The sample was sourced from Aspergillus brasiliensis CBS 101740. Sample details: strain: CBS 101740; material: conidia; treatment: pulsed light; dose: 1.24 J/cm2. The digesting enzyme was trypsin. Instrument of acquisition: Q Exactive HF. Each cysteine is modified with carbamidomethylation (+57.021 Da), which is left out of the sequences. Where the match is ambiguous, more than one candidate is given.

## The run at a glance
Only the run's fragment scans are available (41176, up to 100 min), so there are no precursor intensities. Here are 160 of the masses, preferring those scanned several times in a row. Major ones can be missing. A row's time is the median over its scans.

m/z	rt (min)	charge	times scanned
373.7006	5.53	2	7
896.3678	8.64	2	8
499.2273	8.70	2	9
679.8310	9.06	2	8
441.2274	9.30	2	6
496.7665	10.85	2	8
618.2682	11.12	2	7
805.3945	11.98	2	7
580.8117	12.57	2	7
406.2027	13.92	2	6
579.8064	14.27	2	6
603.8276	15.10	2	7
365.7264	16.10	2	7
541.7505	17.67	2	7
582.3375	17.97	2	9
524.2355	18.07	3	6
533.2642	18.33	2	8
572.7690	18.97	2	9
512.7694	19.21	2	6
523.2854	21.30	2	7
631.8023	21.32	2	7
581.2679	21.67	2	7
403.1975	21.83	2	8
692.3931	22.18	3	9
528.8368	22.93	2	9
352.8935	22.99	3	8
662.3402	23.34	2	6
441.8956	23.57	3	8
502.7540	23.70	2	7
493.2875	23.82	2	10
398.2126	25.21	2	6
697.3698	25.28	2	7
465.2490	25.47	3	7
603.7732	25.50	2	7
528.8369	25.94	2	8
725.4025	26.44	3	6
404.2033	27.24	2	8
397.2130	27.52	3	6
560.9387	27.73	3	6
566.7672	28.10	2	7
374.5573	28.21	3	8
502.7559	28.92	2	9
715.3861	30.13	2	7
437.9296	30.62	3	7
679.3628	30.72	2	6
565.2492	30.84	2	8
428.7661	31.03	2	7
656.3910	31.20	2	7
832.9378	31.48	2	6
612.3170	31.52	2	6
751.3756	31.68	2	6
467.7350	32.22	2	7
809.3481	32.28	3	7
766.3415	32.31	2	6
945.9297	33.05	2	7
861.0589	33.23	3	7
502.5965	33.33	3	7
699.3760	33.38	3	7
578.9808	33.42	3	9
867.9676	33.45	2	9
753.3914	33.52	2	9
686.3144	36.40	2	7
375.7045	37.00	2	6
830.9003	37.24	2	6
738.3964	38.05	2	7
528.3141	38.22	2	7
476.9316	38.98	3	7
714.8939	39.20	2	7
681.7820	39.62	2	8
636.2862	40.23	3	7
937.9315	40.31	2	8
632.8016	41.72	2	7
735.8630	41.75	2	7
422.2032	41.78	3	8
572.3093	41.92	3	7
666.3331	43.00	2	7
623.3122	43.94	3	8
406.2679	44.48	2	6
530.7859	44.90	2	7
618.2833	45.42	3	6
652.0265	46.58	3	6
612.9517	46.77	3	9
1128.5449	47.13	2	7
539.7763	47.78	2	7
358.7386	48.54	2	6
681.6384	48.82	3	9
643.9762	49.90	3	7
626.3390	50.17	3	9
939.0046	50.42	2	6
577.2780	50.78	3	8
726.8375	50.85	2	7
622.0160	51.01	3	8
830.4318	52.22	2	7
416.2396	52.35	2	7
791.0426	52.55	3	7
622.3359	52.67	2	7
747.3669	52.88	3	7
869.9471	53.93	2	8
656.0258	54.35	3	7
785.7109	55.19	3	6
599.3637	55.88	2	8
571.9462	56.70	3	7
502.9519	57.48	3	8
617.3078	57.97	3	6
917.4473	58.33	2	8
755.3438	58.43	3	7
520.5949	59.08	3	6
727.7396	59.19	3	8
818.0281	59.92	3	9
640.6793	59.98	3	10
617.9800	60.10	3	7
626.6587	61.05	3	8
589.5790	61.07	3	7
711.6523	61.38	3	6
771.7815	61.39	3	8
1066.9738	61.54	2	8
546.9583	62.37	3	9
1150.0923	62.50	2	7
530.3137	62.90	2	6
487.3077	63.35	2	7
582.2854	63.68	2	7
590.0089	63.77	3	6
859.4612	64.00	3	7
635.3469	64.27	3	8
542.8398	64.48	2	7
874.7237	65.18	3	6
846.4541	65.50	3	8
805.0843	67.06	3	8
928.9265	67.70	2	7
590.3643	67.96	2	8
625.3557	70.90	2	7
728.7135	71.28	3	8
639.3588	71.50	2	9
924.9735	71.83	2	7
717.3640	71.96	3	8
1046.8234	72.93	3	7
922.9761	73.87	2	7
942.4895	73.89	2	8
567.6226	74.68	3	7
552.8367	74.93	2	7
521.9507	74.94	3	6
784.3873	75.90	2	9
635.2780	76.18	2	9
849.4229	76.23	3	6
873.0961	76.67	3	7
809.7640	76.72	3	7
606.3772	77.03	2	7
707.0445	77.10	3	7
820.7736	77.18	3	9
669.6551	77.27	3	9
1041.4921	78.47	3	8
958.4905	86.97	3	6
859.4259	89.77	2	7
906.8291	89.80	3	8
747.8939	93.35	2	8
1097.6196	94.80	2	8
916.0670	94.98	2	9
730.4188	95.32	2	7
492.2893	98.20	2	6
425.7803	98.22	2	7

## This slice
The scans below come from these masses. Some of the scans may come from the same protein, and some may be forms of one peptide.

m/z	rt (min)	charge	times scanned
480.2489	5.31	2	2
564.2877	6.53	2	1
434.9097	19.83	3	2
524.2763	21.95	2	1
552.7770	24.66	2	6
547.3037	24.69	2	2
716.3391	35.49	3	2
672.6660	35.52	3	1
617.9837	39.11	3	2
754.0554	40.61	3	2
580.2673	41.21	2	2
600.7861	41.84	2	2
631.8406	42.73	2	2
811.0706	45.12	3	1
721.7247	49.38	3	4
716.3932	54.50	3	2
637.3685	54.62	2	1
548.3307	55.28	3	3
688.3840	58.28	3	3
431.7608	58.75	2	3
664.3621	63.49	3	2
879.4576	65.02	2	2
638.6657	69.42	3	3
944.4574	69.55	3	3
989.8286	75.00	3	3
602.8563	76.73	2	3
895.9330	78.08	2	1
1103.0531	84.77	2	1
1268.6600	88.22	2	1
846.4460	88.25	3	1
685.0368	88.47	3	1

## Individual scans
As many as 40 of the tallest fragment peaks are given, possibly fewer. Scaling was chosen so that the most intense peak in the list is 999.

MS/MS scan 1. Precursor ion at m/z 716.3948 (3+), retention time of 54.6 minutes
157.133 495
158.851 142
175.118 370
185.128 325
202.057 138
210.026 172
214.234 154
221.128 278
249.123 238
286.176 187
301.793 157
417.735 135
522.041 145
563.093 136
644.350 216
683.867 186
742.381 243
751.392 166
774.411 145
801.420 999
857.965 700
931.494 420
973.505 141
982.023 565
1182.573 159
Sequence: ALTFLTNVTEKAEAVPMRR (confidence 0.90)
Interpreted peaks: y1 175.118 | y11++ 644.350 | y14++ 801.420 | y15++ 857.965 | y16++ 931.494 | y17++ 982.023 | b2 185.128 | b3 286.176 | y13-NH3++ 742.381 | y17-NH3++ 973.505 | a2 157.133 | int. TF-CO 221.128 | int. TF 249.123

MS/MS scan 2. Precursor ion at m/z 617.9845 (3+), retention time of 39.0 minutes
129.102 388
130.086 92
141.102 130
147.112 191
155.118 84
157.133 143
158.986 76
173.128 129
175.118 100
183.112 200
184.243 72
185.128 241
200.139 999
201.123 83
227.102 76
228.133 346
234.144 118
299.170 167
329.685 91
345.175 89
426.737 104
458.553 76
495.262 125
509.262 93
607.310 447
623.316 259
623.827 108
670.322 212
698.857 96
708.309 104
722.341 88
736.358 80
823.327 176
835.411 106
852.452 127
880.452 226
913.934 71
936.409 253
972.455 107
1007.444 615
Sequence: LNGDRNPLHIDPEFSK (confidence 0.99)
Interpreted peaks: y1 147.112 | y2 234.144 | y5 607.310 | y6 722.341 | y7 835.411 | y8 972.455 | b2 228.133 | b6 670.322 | b8 880.452 | b9++ 509.262 | b11++ 623.316 | b13++ 736.358 | y1-H2O 129.102 | y1-NH3 130.086 | a2 200.139 | int. PE 227.102

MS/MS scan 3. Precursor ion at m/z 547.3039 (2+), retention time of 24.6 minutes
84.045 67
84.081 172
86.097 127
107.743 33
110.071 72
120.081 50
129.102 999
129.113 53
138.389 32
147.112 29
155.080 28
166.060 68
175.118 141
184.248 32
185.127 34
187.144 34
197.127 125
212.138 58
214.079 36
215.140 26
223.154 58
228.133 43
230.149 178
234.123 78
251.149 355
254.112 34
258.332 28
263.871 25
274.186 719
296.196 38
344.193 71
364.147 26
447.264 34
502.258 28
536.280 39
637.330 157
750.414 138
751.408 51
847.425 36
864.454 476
Sequence: TKNLTFDVR (confidence 0.99)
Interpreted peaks: y1 175.118 | y2 274.186 | y4 536.280 | y5 637.330 | y6 750.414 | y7 864.454 | b2 230.149 | b3 344.193 | y7-NH3 847.425 | b2-H2O 212.138 | int. LT-CO 187.144 | int. LT-H2O 197.127 | int. LT 215.140 | int. NL 228.133 | int. TFD 364.147 | immonium K-NH3 84.081 | immonium L/I 86.097 | immonium F 120.081 | immonium R 129.113

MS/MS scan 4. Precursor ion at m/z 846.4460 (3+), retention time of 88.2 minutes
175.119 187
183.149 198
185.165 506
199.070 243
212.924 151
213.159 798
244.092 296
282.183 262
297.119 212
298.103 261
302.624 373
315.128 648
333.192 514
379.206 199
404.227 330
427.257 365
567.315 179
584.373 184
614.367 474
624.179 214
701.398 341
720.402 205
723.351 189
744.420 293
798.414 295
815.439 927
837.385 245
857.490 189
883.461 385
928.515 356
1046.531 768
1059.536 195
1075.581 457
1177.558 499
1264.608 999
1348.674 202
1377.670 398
Sequence: VLVDIGFLSDEGSEFLNSPIAWK isolated at M+1 (confidence 0.90)
Interpreted peaks: y2 333.192 | y3 404.227 | y5 614.367 | y6 701.398 | y7 815.439 | y8 928.515 | y9 1075.581 | y12 1348.674 | b2 213.159 | b4 427.257 | b7 744.420 | y7-NH3 798.414 | y19-H2O++ 1046.531 | a2 185.165 | int. PIA 282.183

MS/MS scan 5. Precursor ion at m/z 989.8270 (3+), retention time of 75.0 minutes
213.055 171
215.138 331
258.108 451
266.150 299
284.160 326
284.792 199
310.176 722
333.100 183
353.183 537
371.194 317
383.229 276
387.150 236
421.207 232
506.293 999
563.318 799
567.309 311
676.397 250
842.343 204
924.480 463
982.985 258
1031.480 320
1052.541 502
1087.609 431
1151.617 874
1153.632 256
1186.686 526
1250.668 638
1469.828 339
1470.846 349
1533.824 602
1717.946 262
Sequence: ELQEESSFVSNPSPSVVVQTM(ox)LGPVYK (confidence 0.90)
Interpreted peaks: y2 310.176 | y4 506.293 | y5 563.318 | y6 676.397 | y8 924.480 | y9 1052.541 | y10 1151.617 | y11 1250.668 | y14 1533.824 | y16 1717.946 | b3 371.194 | y10-CH4SO 1087.609 | y10-H2O++ 567.309 | y11-CH4SO 1186.686 | y14-CH4SO 1469.828 | b3-H2O 353.183 | b9-H2O 1031.480 | a2 215.138 | int. QE 258.108 | int. PSV-H2O 266.150 | int. PSV 284.160 | int. PSVV 383.229 | int. QEE 387.150 | int. SSFV 421.207

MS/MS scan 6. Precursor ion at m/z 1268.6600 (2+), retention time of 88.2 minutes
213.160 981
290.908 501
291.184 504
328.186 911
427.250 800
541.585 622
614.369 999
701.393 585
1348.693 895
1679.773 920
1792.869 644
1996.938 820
Sequence: VLVDIGFLSDEGSEFLNSPIAWK (confidence 0.90)
Interpreted peaks: y5 614.369 | y6 701.393 | y12 1348.693 | y15 1679.773 | y16 1792.869 | y18 1996.938 | b2 213.160 | b4 427.250 | int. LVD 328.186

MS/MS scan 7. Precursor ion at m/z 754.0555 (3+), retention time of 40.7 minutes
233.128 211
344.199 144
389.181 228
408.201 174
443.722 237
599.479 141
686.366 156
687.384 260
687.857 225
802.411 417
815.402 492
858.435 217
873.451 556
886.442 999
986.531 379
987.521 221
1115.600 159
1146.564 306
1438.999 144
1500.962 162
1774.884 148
Sequence: FRPDVAEAPYQLADNNVGRK (confidence 0.90)
Interpreted peaks: y6 687.384 | y6++ 344.199 | y7 802.411 | y8 873.451 | y9 986.531 | y12++ 687.857 | b6 686.366 | b7 815.402 | b7++ 408.201 | b8 886.442 | b8++ 443.722 | b10 1146.564 | int. PYQ 389.181

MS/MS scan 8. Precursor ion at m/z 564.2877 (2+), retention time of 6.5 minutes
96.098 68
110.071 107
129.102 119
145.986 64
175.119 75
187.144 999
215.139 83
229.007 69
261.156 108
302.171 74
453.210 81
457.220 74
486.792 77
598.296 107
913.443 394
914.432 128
Sequence: TISEVHAEGGK (confidence 0.90)
Interpreted peaks: y3 261.156 | y6 598.296 | y9 913.443 | y9++ 457.220 | b2 215.139 | b3 302.171 | y1-H2O 129.102 | a2 187.144 | int. SEVH 453.210 | immonium H 110.071

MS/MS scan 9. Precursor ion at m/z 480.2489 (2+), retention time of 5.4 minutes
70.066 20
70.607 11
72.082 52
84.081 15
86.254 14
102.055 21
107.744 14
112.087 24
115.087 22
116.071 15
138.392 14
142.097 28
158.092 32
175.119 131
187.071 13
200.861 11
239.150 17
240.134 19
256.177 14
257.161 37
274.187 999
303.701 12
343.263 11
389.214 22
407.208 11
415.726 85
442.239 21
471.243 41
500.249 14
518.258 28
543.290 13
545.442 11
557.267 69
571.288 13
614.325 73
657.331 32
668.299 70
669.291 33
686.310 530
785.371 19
Sequence: EGVREDVR (confidence 0.99)
Interpreted peaks: y1 175.119 | y2 274.187 | y3 389.214 | y4 518.258 | y7++ 415.726 | b2 187.071 | b4 442.239 | b5 571.288 | b6 686.310 | b7 785.371 | y1-NH3 158.092 | y2-H2O 256.177 | y2-NH3 257.161 | y4-H2O 500.249 | y5-NH3 657.331 | b6-H2O 668.299 | a1 102.055 | a5 543.290 | precursor-H2O++ 471.243 | immonium V 72.082 | immonium R-NH3 112.087

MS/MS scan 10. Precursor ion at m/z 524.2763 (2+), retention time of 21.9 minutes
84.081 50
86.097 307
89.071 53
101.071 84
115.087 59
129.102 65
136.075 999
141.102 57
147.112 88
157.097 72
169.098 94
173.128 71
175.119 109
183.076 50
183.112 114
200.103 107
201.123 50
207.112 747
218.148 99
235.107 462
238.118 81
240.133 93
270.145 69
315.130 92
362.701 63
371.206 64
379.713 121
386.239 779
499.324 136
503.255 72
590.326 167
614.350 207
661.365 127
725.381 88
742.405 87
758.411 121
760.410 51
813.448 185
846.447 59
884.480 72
Sequence: YAAQDIPAAK (confidence 0.99)
Interpreted peaks: y1 147.112 | y2 218.148 | y4 386.239 | y5 499.324 | y6 614.350 | y7 742.405 | y8 813.448 | y9 884.480 | b2 235.107 | y1-H2O 129.102 | y2-NH3 201.123 | y7-NH3 725.381 | y7-H2O++ 362.701 | a2 207.112 | int. PA-CO 141.102 | int. PA 169.098 | int. AQ 200.103 | int. PAA 240.133 | int. AQD 315.130 | immonium K-NH3 84.081 | immonium L/I 86.097 | immonium Q 101.071 | immonium Y 136.075

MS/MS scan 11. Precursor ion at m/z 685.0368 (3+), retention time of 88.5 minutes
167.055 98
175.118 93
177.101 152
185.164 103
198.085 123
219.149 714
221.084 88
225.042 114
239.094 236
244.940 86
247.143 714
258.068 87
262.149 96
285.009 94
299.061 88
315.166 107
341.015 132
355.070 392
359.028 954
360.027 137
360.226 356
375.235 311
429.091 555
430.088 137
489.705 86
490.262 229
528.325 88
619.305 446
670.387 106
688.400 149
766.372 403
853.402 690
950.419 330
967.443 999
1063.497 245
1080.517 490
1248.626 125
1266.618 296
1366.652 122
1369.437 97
Sequence: FVLLGSAVSVLNSFEDLSR (confidence 0.99)
Interpreted peaks: y1 175.118 | y2 262.149 | y3 375.235 | y4 490.262 | y5 619.305 | y6 766.372 | y7 853.402 | y8 967.443 | y9 1080.517 | y11 1266.618 | b2 247.143 | b3 360.226 | b7 688.400 | y8-NH3 950.419 | y9-NH3 1063.497 | y11-H2O 1248.626 | b7-H2O 670.387 | a2 219.149 | int. LNS 315.166

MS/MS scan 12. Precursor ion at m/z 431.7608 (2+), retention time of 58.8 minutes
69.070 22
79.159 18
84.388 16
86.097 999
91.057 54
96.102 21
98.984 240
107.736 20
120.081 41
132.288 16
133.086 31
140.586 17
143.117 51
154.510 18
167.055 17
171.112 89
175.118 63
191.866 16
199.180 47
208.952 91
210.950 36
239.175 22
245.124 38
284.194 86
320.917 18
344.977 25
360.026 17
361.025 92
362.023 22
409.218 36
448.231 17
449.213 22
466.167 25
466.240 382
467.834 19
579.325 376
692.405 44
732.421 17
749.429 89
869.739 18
Sequence: LGILGFSR (confidence 0.99)
Interpreted peaks: y1 175.118 | y3 409.218 | y4 466.240 | y5 579.325 | y6 692.405 | y7 749.429 | b2 171.112 | b3 284.194 | y2-NH3 245.124 | y4-H2O 448.231 | y4-NH3 449.213 | a2 143.117 | immonium L/I 86.097 | immonium F 120.081

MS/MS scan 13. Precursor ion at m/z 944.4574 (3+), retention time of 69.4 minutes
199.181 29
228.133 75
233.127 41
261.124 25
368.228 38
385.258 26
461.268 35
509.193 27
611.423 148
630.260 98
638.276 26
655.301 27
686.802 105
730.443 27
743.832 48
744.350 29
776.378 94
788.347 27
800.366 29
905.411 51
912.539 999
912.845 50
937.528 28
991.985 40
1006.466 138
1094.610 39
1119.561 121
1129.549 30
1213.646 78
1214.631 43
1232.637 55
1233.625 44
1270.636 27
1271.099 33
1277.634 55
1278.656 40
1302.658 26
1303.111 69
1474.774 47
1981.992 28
Sequence: INPYM(ox)TNPCHIELILTEGEESVQK (confidence 0.90)
Interpreted peaks: y4 461.268 | y7 776.378 | y8 905.411 | y9 1006.466 | y10 1119.561 | y11 1232.637 | y13 1474.774 | y17 1981.992 | b2 228.133 | b12++ 743.832 | b13++ 800.366 | y11-H2O 1214.631 | int. NPCH 509.193

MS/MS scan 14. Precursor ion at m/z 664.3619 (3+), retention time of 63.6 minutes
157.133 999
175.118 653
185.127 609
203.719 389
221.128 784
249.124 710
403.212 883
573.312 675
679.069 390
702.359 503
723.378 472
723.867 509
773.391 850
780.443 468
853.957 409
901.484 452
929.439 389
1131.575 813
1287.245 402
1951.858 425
Relative to scan 1, the neutral mass is about 156.10 Da lighter. Recurring here: that scan's b2 and y1. Shifted by that mass, divided by the ion's charge: that scan's y14++ to 723.378 (y13++ here).
Sequence: ALTFLTNVTEKAEAVPMR (confidence 0.99)
Interpreted peaks: y1 175.118 | y3 403.212 | y5 573.312 | y6 702.359 | y7 773.391 | y8 901.484 | y10 1131.575 | y13++ 723.378 | b2 185.127 | a2 157.133 | int. TF-CO 221.128 | int. TF 249.124

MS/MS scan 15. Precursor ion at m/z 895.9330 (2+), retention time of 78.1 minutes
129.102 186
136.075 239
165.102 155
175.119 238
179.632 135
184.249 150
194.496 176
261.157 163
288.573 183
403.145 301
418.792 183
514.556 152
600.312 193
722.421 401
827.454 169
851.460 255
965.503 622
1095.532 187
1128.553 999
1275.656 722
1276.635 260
Sequence: TGEDLFYNESTVFIR (confidence 0.99)
Interpreted peaks: y1 175.119 | y6 722.421 | y7 851.460 | y8 965.503 | b4 403.145 | int. LF 261.157 | immonium Y 136.075

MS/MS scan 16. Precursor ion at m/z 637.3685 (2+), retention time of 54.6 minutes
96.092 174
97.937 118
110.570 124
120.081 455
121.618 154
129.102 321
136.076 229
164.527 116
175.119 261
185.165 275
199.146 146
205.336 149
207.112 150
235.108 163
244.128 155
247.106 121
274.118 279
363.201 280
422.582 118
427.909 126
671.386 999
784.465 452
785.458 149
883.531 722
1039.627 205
Sequence: FSGVVLPGQTLR (confidence 0.90)
Interpreted peaks: y1 175.119 | y6 671.386 | y7 784.465 | y8 883.531 | y10 1039.627 | b2 235.108 | b3-H2O 274.118 | a2 207.112 | int. VV 199.146 | int. SGV 244.128 | immonium F 120.081

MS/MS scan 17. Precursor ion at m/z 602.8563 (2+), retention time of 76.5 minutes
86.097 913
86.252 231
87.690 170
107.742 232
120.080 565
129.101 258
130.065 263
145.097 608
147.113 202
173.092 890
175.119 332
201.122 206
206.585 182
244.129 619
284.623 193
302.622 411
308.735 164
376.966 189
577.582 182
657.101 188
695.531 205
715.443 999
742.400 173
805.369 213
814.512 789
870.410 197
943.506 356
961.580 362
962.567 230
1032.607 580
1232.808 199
Sequence: TAAFVLNILSR (confidence 0.99)
Interpreted peaks: y1 175.119 | y6 715.443 | y7 814.512 | y8 961.580 | b2 173.092 | b3 244.129 | a2 145.097 | int. LS 201.122 | immonium L/I 86.097 | immonium F 120.080

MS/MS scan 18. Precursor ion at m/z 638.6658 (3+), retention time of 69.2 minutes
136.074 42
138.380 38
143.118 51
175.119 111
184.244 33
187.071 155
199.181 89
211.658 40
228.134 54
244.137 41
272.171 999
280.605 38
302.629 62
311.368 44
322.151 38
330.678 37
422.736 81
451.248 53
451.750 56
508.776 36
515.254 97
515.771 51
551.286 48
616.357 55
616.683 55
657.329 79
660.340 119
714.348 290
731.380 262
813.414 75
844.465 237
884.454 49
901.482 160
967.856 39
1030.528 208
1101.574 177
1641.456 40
Sequence: (ac)-AAHPLQALGEAVGAAGADPR (confidence 0.99)
Interpreted peaks: y1 175.119 | y2 272.171 | y5 515.254 | y7 657.329 | y8 714.348 | y9 813.414 | y10 884.454 | b3 322.151 | b6 660.340 | b6++ 330.678 | b7 731.380 | b8 844.465 | b8++ 422.736 | b9 901.482 | b9++ 451.248 | b10 1030.528 | b10++ 515.771 | b11 1101.574 | b11++ 551.286 | int. GE 187.071 | int. AVG 228.134 | b9++ iso1 451.750

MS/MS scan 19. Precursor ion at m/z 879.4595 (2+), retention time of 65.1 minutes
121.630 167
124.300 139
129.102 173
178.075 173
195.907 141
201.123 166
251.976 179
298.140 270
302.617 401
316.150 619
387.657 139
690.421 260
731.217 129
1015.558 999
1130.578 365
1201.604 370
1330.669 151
Sequence: LSDLQADPNNPLFSVK (confidence 0.90)
Interpreted peaks: y6 690.421 | y9 1015.558 | y10 1130.578 | y11 1201.604 | b2 201.123 | b3 316.150 | y1-H2O 129.102 | b3-H2O 298.140

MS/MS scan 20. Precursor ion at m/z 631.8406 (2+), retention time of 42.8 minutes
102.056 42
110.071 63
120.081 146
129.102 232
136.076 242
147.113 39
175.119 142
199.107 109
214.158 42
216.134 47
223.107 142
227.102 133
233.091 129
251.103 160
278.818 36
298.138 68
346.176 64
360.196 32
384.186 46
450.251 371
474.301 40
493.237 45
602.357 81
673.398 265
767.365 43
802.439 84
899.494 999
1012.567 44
Sequence: YSIPEAQTVVR (confidence 0.99)
Interpreted peaks: y1 175.119 | y4 474.301 | y5 602.357 | y6 673.398 | y7 802.439 | y8 899.494 | y8++ 450.251 | y9 1012.567 | b2 251.103 | b2-H2O 233.091 | b3-H2O 346.176 | a2 223.107 | int. PE-CO 199.107 | int. PE 227.102 | int. PEA 298.138 | immonium E 102.056 | immonium Y 136.076

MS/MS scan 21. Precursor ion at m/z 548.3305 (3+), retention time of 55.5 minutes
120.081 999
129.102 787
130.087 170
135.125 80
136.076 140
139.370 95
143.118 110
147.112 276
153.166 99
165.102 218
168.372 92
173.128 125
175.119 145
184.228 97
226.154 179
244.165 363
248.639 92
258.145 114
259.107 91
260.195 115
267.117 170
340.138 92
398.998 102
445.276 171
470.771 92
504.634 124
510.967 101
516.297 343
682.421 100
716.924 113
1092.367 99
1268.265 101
Sequence: no peptide assigned

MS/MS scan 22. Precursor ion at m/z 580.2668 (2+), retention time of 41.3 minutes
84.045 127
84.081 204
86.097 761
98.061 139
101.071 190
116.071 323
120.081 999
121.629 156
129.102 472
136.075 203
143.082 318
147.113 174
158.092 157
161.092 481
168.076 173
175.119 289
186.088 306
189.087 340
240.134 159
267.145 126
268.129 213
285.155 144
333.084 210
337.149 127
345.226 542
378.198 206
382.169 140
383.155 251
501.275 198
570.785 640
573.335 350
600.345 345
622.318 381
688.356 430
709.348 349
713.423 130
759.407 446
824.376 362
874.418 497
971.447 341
Sequence: STFDSPFGSSK (confidence 0.99)
Interpreted peaks: y1 147.113 | y4 378.198 | y6 622.318 | y7 709.348 | y8 824.376 | y9 971.447 | b2 189.087 | y1-H2O 129.102 | a2 161.092 | immonium K-NH3 84.081 | immonium F 120.081

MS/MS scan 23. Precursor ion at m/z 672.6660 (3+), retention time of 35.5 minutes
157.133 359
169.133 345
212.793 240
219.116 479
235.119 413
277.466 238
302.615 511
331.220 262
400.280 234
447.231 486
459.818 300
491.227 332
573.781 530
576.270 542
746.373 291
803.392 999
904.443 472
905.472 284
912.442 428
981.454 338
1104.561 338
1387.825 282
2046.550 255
Sequence: M(ox)VAEGHTVASLTGGIEGSQR (confidence 0.90)
Interpreted peaks: y4 447.231 | y5 576.270 | y7 746.373 | y8 803.392 | y9 904.443 | y11 1104.561 | b10-H2O 981.454 | b10-H2O++ 491.227 | b19-H2O++ 912.442 | a2 219.116

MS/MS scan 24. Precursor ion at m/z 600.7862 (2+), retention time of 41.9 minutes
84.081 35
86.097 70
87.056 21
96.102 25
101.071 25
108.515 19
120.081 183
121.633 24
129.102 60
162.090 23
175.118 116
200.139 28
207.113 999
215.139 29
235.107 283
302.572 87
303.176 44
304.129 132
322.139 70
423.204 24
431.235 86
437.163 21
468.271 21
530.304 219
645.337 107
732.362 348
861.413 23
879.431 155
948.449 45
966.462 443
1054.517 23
Sequence: SFSFSDVQQR (confidence 0.99)
Interpreted peaks: y1 175.118 | y2 303.176 | y3 431.235 | y4 530.304 | y6 732.362 | y7 879.431 | y8 966.462 | b2 235.107 | b3 322.139 | y7-H2O 861.413 | y8-H2O 948.449 | b3-H2O 304.129 | a2 207.113 | int. SFSD 437.163 | immonium Q 101.071 | immonium F 120.081

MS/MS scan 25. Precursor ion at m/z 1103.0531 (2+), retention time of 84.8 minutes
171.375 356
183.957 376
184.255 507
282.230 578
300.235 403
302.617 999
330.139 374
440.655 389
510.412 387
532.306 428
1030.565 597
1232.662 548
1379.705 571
Sequence: SNQVFSYFMAGSLGLASAVGAK (confidence 0.60); or another sequence or form (confidence 0.40)
Interpreted peaks: y6 532.306 | y14 1232.662 | b3 330.139

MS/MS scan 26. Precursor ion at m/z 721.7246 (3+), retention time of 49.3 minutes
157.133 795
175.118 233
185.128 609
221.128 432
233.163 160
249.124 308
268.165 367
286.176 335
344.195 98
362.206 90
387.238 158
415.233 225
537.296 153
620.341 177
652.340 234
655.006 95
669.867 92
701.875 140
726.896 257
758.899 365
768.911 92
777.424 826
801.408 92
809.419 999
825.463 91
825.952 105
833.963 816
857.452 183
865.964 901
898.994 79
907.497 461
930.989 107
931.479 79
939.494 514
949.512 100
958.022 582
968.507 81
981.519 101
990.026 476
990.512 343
Relative to scan 1, the neutral mass is about 15.99 Da heavier. Recurring here: scan 1's b2, b3 and y1. Shifted by that mass, divided by the ion's charge: scan 1's y11++ to 652.340, y14++ to 809.419, y15++ to 865.964, y16++ to 939.494, y17++ to 990.026.
Sequence: ALTFLTNVTEKAEAVPM(ox)RR (confidence 0.99)
Interpreted peaks: y1 175.118 | y9++ 537.296 | y11++ 652.340 | y12++ 701.875 | y13++ 758.899 | y14++ 809.419 | y15++ 865.964 | y16++ 939.494 | y17++ 990.026 | b2 185.128 | b3 286.176 | y11-CH4SO++ 620.341 | y13-CH4SO++ 726.896 | y14-CH4SO++ 777.424 | y15-CH4SO++ 833.963 | y15-NH3++ 857.452 | y16-CH4SO++ 907.497 | y16-NH3++ 930.989 | y17-CH4SO++ 958.022 | b3-H2O 268.165 | b4-H2O 415.233 | a2 157.133 | int. TF-CO 221.128 | int. TF 249.124 | int. LTF-H2O 344.195 | int. LTF 362.206

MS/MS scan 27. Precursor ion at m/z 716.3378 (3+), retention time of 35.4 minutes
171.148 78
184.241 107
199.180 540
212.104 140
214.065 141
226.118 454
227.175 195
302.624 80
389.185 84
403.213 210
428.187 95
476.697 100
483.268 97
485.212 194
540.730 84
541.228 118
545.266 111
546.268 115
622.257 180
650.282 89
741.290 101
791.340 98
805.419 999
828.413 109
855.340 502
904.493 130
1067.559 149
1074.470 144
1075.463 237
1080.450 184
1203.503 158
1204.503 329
Sequence: VDANHGM(ox)NPQYVPNSFVNK (confidence 0.90)
Interpreted peaks: y7 805.419 | y7++ 403.213 | y8 904.493 | y9 1067.559 | b7 741.290 | b8 855.340 | b9++ 476.697 | b10 1080.450 | b10++ 540.730 | b11++ 622.257 | b8-CH4SO 791.340 | int. NP 212.104 | int. PQ 226.118

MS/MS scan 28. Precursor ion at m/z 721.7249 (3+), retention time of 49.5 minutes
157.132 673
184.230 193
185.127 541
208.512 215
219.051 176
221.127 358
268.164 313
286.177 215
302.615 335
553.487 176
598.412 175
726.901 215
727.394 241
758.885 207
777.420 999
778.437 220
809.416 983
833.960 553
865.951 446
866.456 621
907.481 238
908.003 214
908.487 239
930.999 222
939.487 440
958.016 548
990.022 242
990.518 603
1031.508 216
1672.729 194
Same precursor as scan 26 and at about the same time. The peaks in common include that scan's b2, b3, y13++, y14++, y15++, y16++ and y17++.
Sequence: ALTFLTNVTEKAEAVPM(ox)RR (confidence 0.90)
Interpreted peaks: y13++ 758.885 | y14++ 809.416 | y15++ 865.951 | y16++ 939.487 | y17++ 990.022 | b2 185.127 | b3 286.177 | y14-CH4SO++ 777.420 | y15-CH4SO++ 833.960 | y16-NH3++ 930.999 | y17-CH4SO++ 958.016 | b3-H2O 268.164 | a2 157.132 | y15++ iso1 866.456

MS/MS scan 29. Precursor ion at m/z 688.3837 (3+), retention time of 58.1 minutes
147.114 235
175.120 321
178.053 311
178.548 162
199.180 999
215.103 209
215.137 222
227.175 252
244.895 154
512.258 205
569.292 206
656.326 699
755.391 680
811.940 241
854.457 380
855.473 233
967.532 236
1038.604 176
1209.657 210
Sequence: LIDVVDKGNAALVVSGYTTK (confidence 0.90)
Interpreted peaks: y1 147.114 | y5 569.292 | y6 656.326 | y7 755.391 | y8 854.457 | y9 967.532 | y16++ 811.940 | b2 227.175 | a2 199.180 | int. DV 215.103

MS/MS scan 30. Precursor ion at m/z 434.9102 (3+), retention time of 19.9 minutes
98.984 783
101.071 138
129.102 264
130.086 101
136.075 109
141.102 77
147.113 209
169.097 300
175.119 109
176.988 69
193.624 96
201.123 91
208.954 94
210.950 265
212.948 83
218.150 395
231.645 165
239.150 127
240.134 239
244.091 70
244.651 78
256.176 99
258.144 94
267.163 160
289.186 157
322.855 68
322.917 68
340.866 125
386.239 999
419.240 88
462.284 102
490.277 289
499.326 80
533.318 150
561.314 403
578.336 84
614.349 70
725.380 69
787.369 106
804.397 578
Against scan 10, the neutral mass is about 255.17 Da heavier. Recurring here: that scan's y1, y2, y4, y5 and y6. Moved by the same mass: scan 10's b2 to 490.277 (b4 here).
Sequence: VRYAAQDIPAAK (confidence 0.99)
Interpreted peaks: y1 147.113 | y2 218.150 | y3 289.186 | y4 386.239 | y4++ 193.624 | y5 499.326 | y6 614.349 | b2 256.176 | b3 419.240 | b4 490.277 | b5 561.314 | b7 804.397 | y1-H2O 129.102 | y1-NH3 130.086 | y2-NH3 201.123 | y7-NH3 725.380 | b2-NH3 239.150 | b7-NH3 787.369 | a4 462.284 | a5 533.318 | int. PA-CO 141.102 | int. PA 169.097 | int. PAA 240.134 | int. QD 244.091 | immonium Q 101.071 | immonium Y 136.075

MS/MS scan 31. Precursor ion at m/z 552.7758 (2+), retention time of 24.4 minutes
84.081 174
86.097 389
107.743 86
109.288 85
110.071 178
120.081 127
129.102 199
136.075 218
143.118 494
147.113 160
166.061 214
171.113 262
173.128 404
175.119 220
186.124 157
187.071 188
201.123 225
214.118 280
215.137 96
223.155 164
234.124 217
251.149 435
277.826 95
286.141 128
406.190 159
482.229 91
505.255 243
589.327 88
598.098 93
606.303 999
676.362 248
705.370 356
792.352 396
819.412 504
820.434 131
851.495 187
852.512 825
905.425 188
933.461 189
Sequence: ADVNVTVACR (confidence 0.99)
Interpreted peaks: y1 175.119 | y3 406.190 | y4 505.255 | y5 606.303 | y6 705.370 | y7 819.412 | b2 187.071 | b3 286.141 | b5-NH3 482.229

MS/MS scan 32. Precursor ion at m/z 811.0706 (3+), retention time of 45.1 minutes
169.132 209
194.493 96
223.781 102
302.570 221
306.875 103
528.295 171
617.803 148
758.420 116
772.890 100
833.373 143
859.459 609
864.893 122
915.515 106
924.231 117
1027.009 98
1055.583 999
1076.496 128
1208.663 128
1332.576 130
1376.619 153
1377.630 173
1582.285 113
Sequence: EGRPYTEKDWNPVTAEQAIAR (confidence 0.90)
Interpreted peaks: y7 758.420 | y8 859.459 | y10 1055.583 | y10++ 528.295 | b7 833.373 | b9 1076.496 | b11 1376.619 | b11 iso1 1377.630

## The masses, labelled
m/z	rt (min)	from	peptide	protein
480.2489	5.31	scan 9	EGVREDVR	Translation initiation factor 5A-like N-terminal domain-containing protein (A0A1L9ULJ6)
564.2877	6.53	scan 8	TISEVHAEGGK	Saccharopine dehydrogenase [NADP(+), L-glutamate-forming] (A0A1L9UHD6)
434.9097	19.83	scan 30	VRYAAQDIPAAK	Large ribosomal subunit protein uL22 (A0A1L9URT7)
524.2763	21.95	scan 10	YAAQDIPAAK	Large ribosomal subunit protein uL22 (A0A1L9URT7)
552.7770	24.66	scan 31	ADVNVTVACR	Saccharopine dehydrogenase [NADP(+), L-glutamate-forming] (A0A1L9UHD6)
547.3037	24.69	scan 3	TKNLTFDVR	Zn(2)-C6 fungal-type domain-containing protein (A0A1L9UB47)
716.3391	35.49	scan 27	VDANHGM(ox)NPQYVPNSFVNK	Catalase core domain-containing protein (A0A1L9UDN4)
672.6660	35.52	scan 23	M(ox)VAEGHTVASLTGGIEGSQR	RNA helicase (A0A1L9U831)
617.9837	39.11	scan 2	LNGDRNPLHIDPEFSK	Peroxisomal hydratase-dehydrogenase-epimerase (A0A1L9UYQ0)
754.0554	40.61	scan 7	FRPDVAEAPYQLADNNVGRK	Catalase core domain-containing protein (A0A1L9UDN4)
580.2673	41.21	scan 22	STFDSPFGSSK	Cytochrome b-c1 complex subunit Rieske, mitochondrial (A0A1L9UZM5)
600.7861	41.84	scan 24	SFSFSDVQQR	Catalase core domain-containing protein (A0A1L9UDN4)
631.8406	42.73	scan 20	YSIPEAQTVVR	Saccharopine dehydrogenase [NADP(+), L-glutamate-forming] (A0A1L9UHD6)
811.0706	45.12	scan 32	EGRPYTEKDWNPVTAEQAIAR	NAD-dependent epimerase/dehydratase domain-containing protein (A0A1L9U3A9)
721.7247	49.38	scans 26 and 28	ALTFLTNVTEKAEAVPM(ox)RR	Large ribosomal subunit protein uL22 (A0A1L9URT7)
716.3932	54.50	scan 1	ALTFLTNVTEKAEAVPMRR	Large ribosomal subunit protein uL22 (A0A1L9URT7)
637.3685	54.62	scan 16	FSGVVLPGQTLR	Peroxisomal hydratase-dehydrogenase-epimerase (A0A1L9UYQ0)
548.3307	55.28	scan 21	unknown	-
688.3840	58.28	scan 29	LIDVVDKGNAALVVSGYTTK	Peroxisomal hydratase-dehydrogenase-epimerase (A0A1L9UYQ0)
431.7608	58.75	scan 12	LGILGFSR	Peroxisomal hydratase-dehydrogenase-epimerase (A0A1L9UYQ0)
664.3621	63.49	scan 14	ALTFLTNVTEKAEAVPMR	Large ribosomal subunit protein uL22 (A0A1L9URT7)
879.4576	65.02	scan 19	LSDLQADPNNPLFSVK	RNA helicase (A0A1L9U831)
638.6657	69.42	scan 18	(ac)-AAHPLQALGEAVGAAGADPR	Catalase core domain-containing protein (A0A1L9UDN4)
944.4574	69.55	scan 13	INPYM(ox)TNPCHIELILTEGEESVQK	Large ribosomal subunit protein uL22 (A0A1L9URT7)
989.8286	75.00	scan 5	ELQEESSFVSNPSPSVVVQTM(ox)LGPVYK	Translation initiation factor 5A-like N-terminal domain-containing protein (A0A1L9ULJ6)
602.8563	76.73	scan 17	TAAFVLNILSR	RNA helicase (A0A1L9U831)
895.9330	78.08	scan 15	TGEDLFYNESTVFIR	Peroxisomal hydratase-dehydrogenase-epimerase (A0A1L9UYQ0)
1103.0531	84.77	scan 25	SNQVFSYFMAGSLGLASAVGAK (uncertain)	Cytochrome b-c1 complex subunit Rieske, mitochondrial (A0A1L9UZM5), if the peptide is right
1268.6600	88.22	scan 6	VLVDIGFLSDEGSEFLNSPIAWK	Saccharopine dehydrogenase [NADP(+), L-glutamate-forming] (A0A1L9UHD6)
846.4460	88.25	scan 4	VLVDIGFLSDEGSEFLNSPIAWK isolated at M+1	Saccharopine dehydrogenase [NADP(+), L-glutamate-forming] (A0A1L9UHD6)
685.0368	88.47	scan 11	FVLLGSAVSVLNSFEDLSR	NAD-dependent epimerase/dehydratase domain-containing protein (A0A1L9U3A9)

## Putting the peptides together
- Scans 1, 10, 13, 14, 26, 28 and 30: 5 peptides of Large ribosomal subunit protein uL22 (ASPBRDRAFT_63028, A0A1L9URT7). These scans cover residues 121-132, 163-181 and 255-278 of its 305 residues.
- Scans 2, 12, 15, 16 and 29: 5 peptides of Peroxisomal hydratase-dehydrogenase-epimerase (ASPBRDRAFT_36029, A0A1L9UYQ0). These scans cover residues 462-469, 715-734, 738-752, 800-815 and 851-862 of its 901 residues.
- Scans 4, 6, 8, 20 and 31: 4 peptides of Saccharopine dehydrogenase [NADP(+), L-glutamate-forming] (ASPBRDRAFT_75673, A0A1L9UHD6). These scans cover residues 27-36, 139-149, 235-245 and 259-281 of its 448 residues.
- Scans 5 and 9: 2 peptides of Translation initiation factor 5A-like N-terminal domain-containing protein (ASPBRDRAFT_29489, A0A1L9ULJ6). These scans cover residues 371-378 and 439-465 of its 538 residues.
- Scans 7, 18, 24 and 27: 4 peptides of Catalase core domain-containing protein (ASPBRDRAFT_208500, A0A1L9UDN4). These scans cover residues 2-21, 409-447 and 521-530 of its 566 residues.
- Scans 11 and 32: 2 peptides of NAD-dependent epimerase/dehydratase domain-containing protein (ASPBRDRAFT_666527, A0A1L9U3A9). These scans cover residues 130-169 of its 361 residues.
- Scans 17, 19 and 23: 3 peptides of RNA helicase (ASPBRDRAFT_47350, A0A1L9U831). These scans cover residues 59-74, 127-137 and 338-357 of its 482 residues.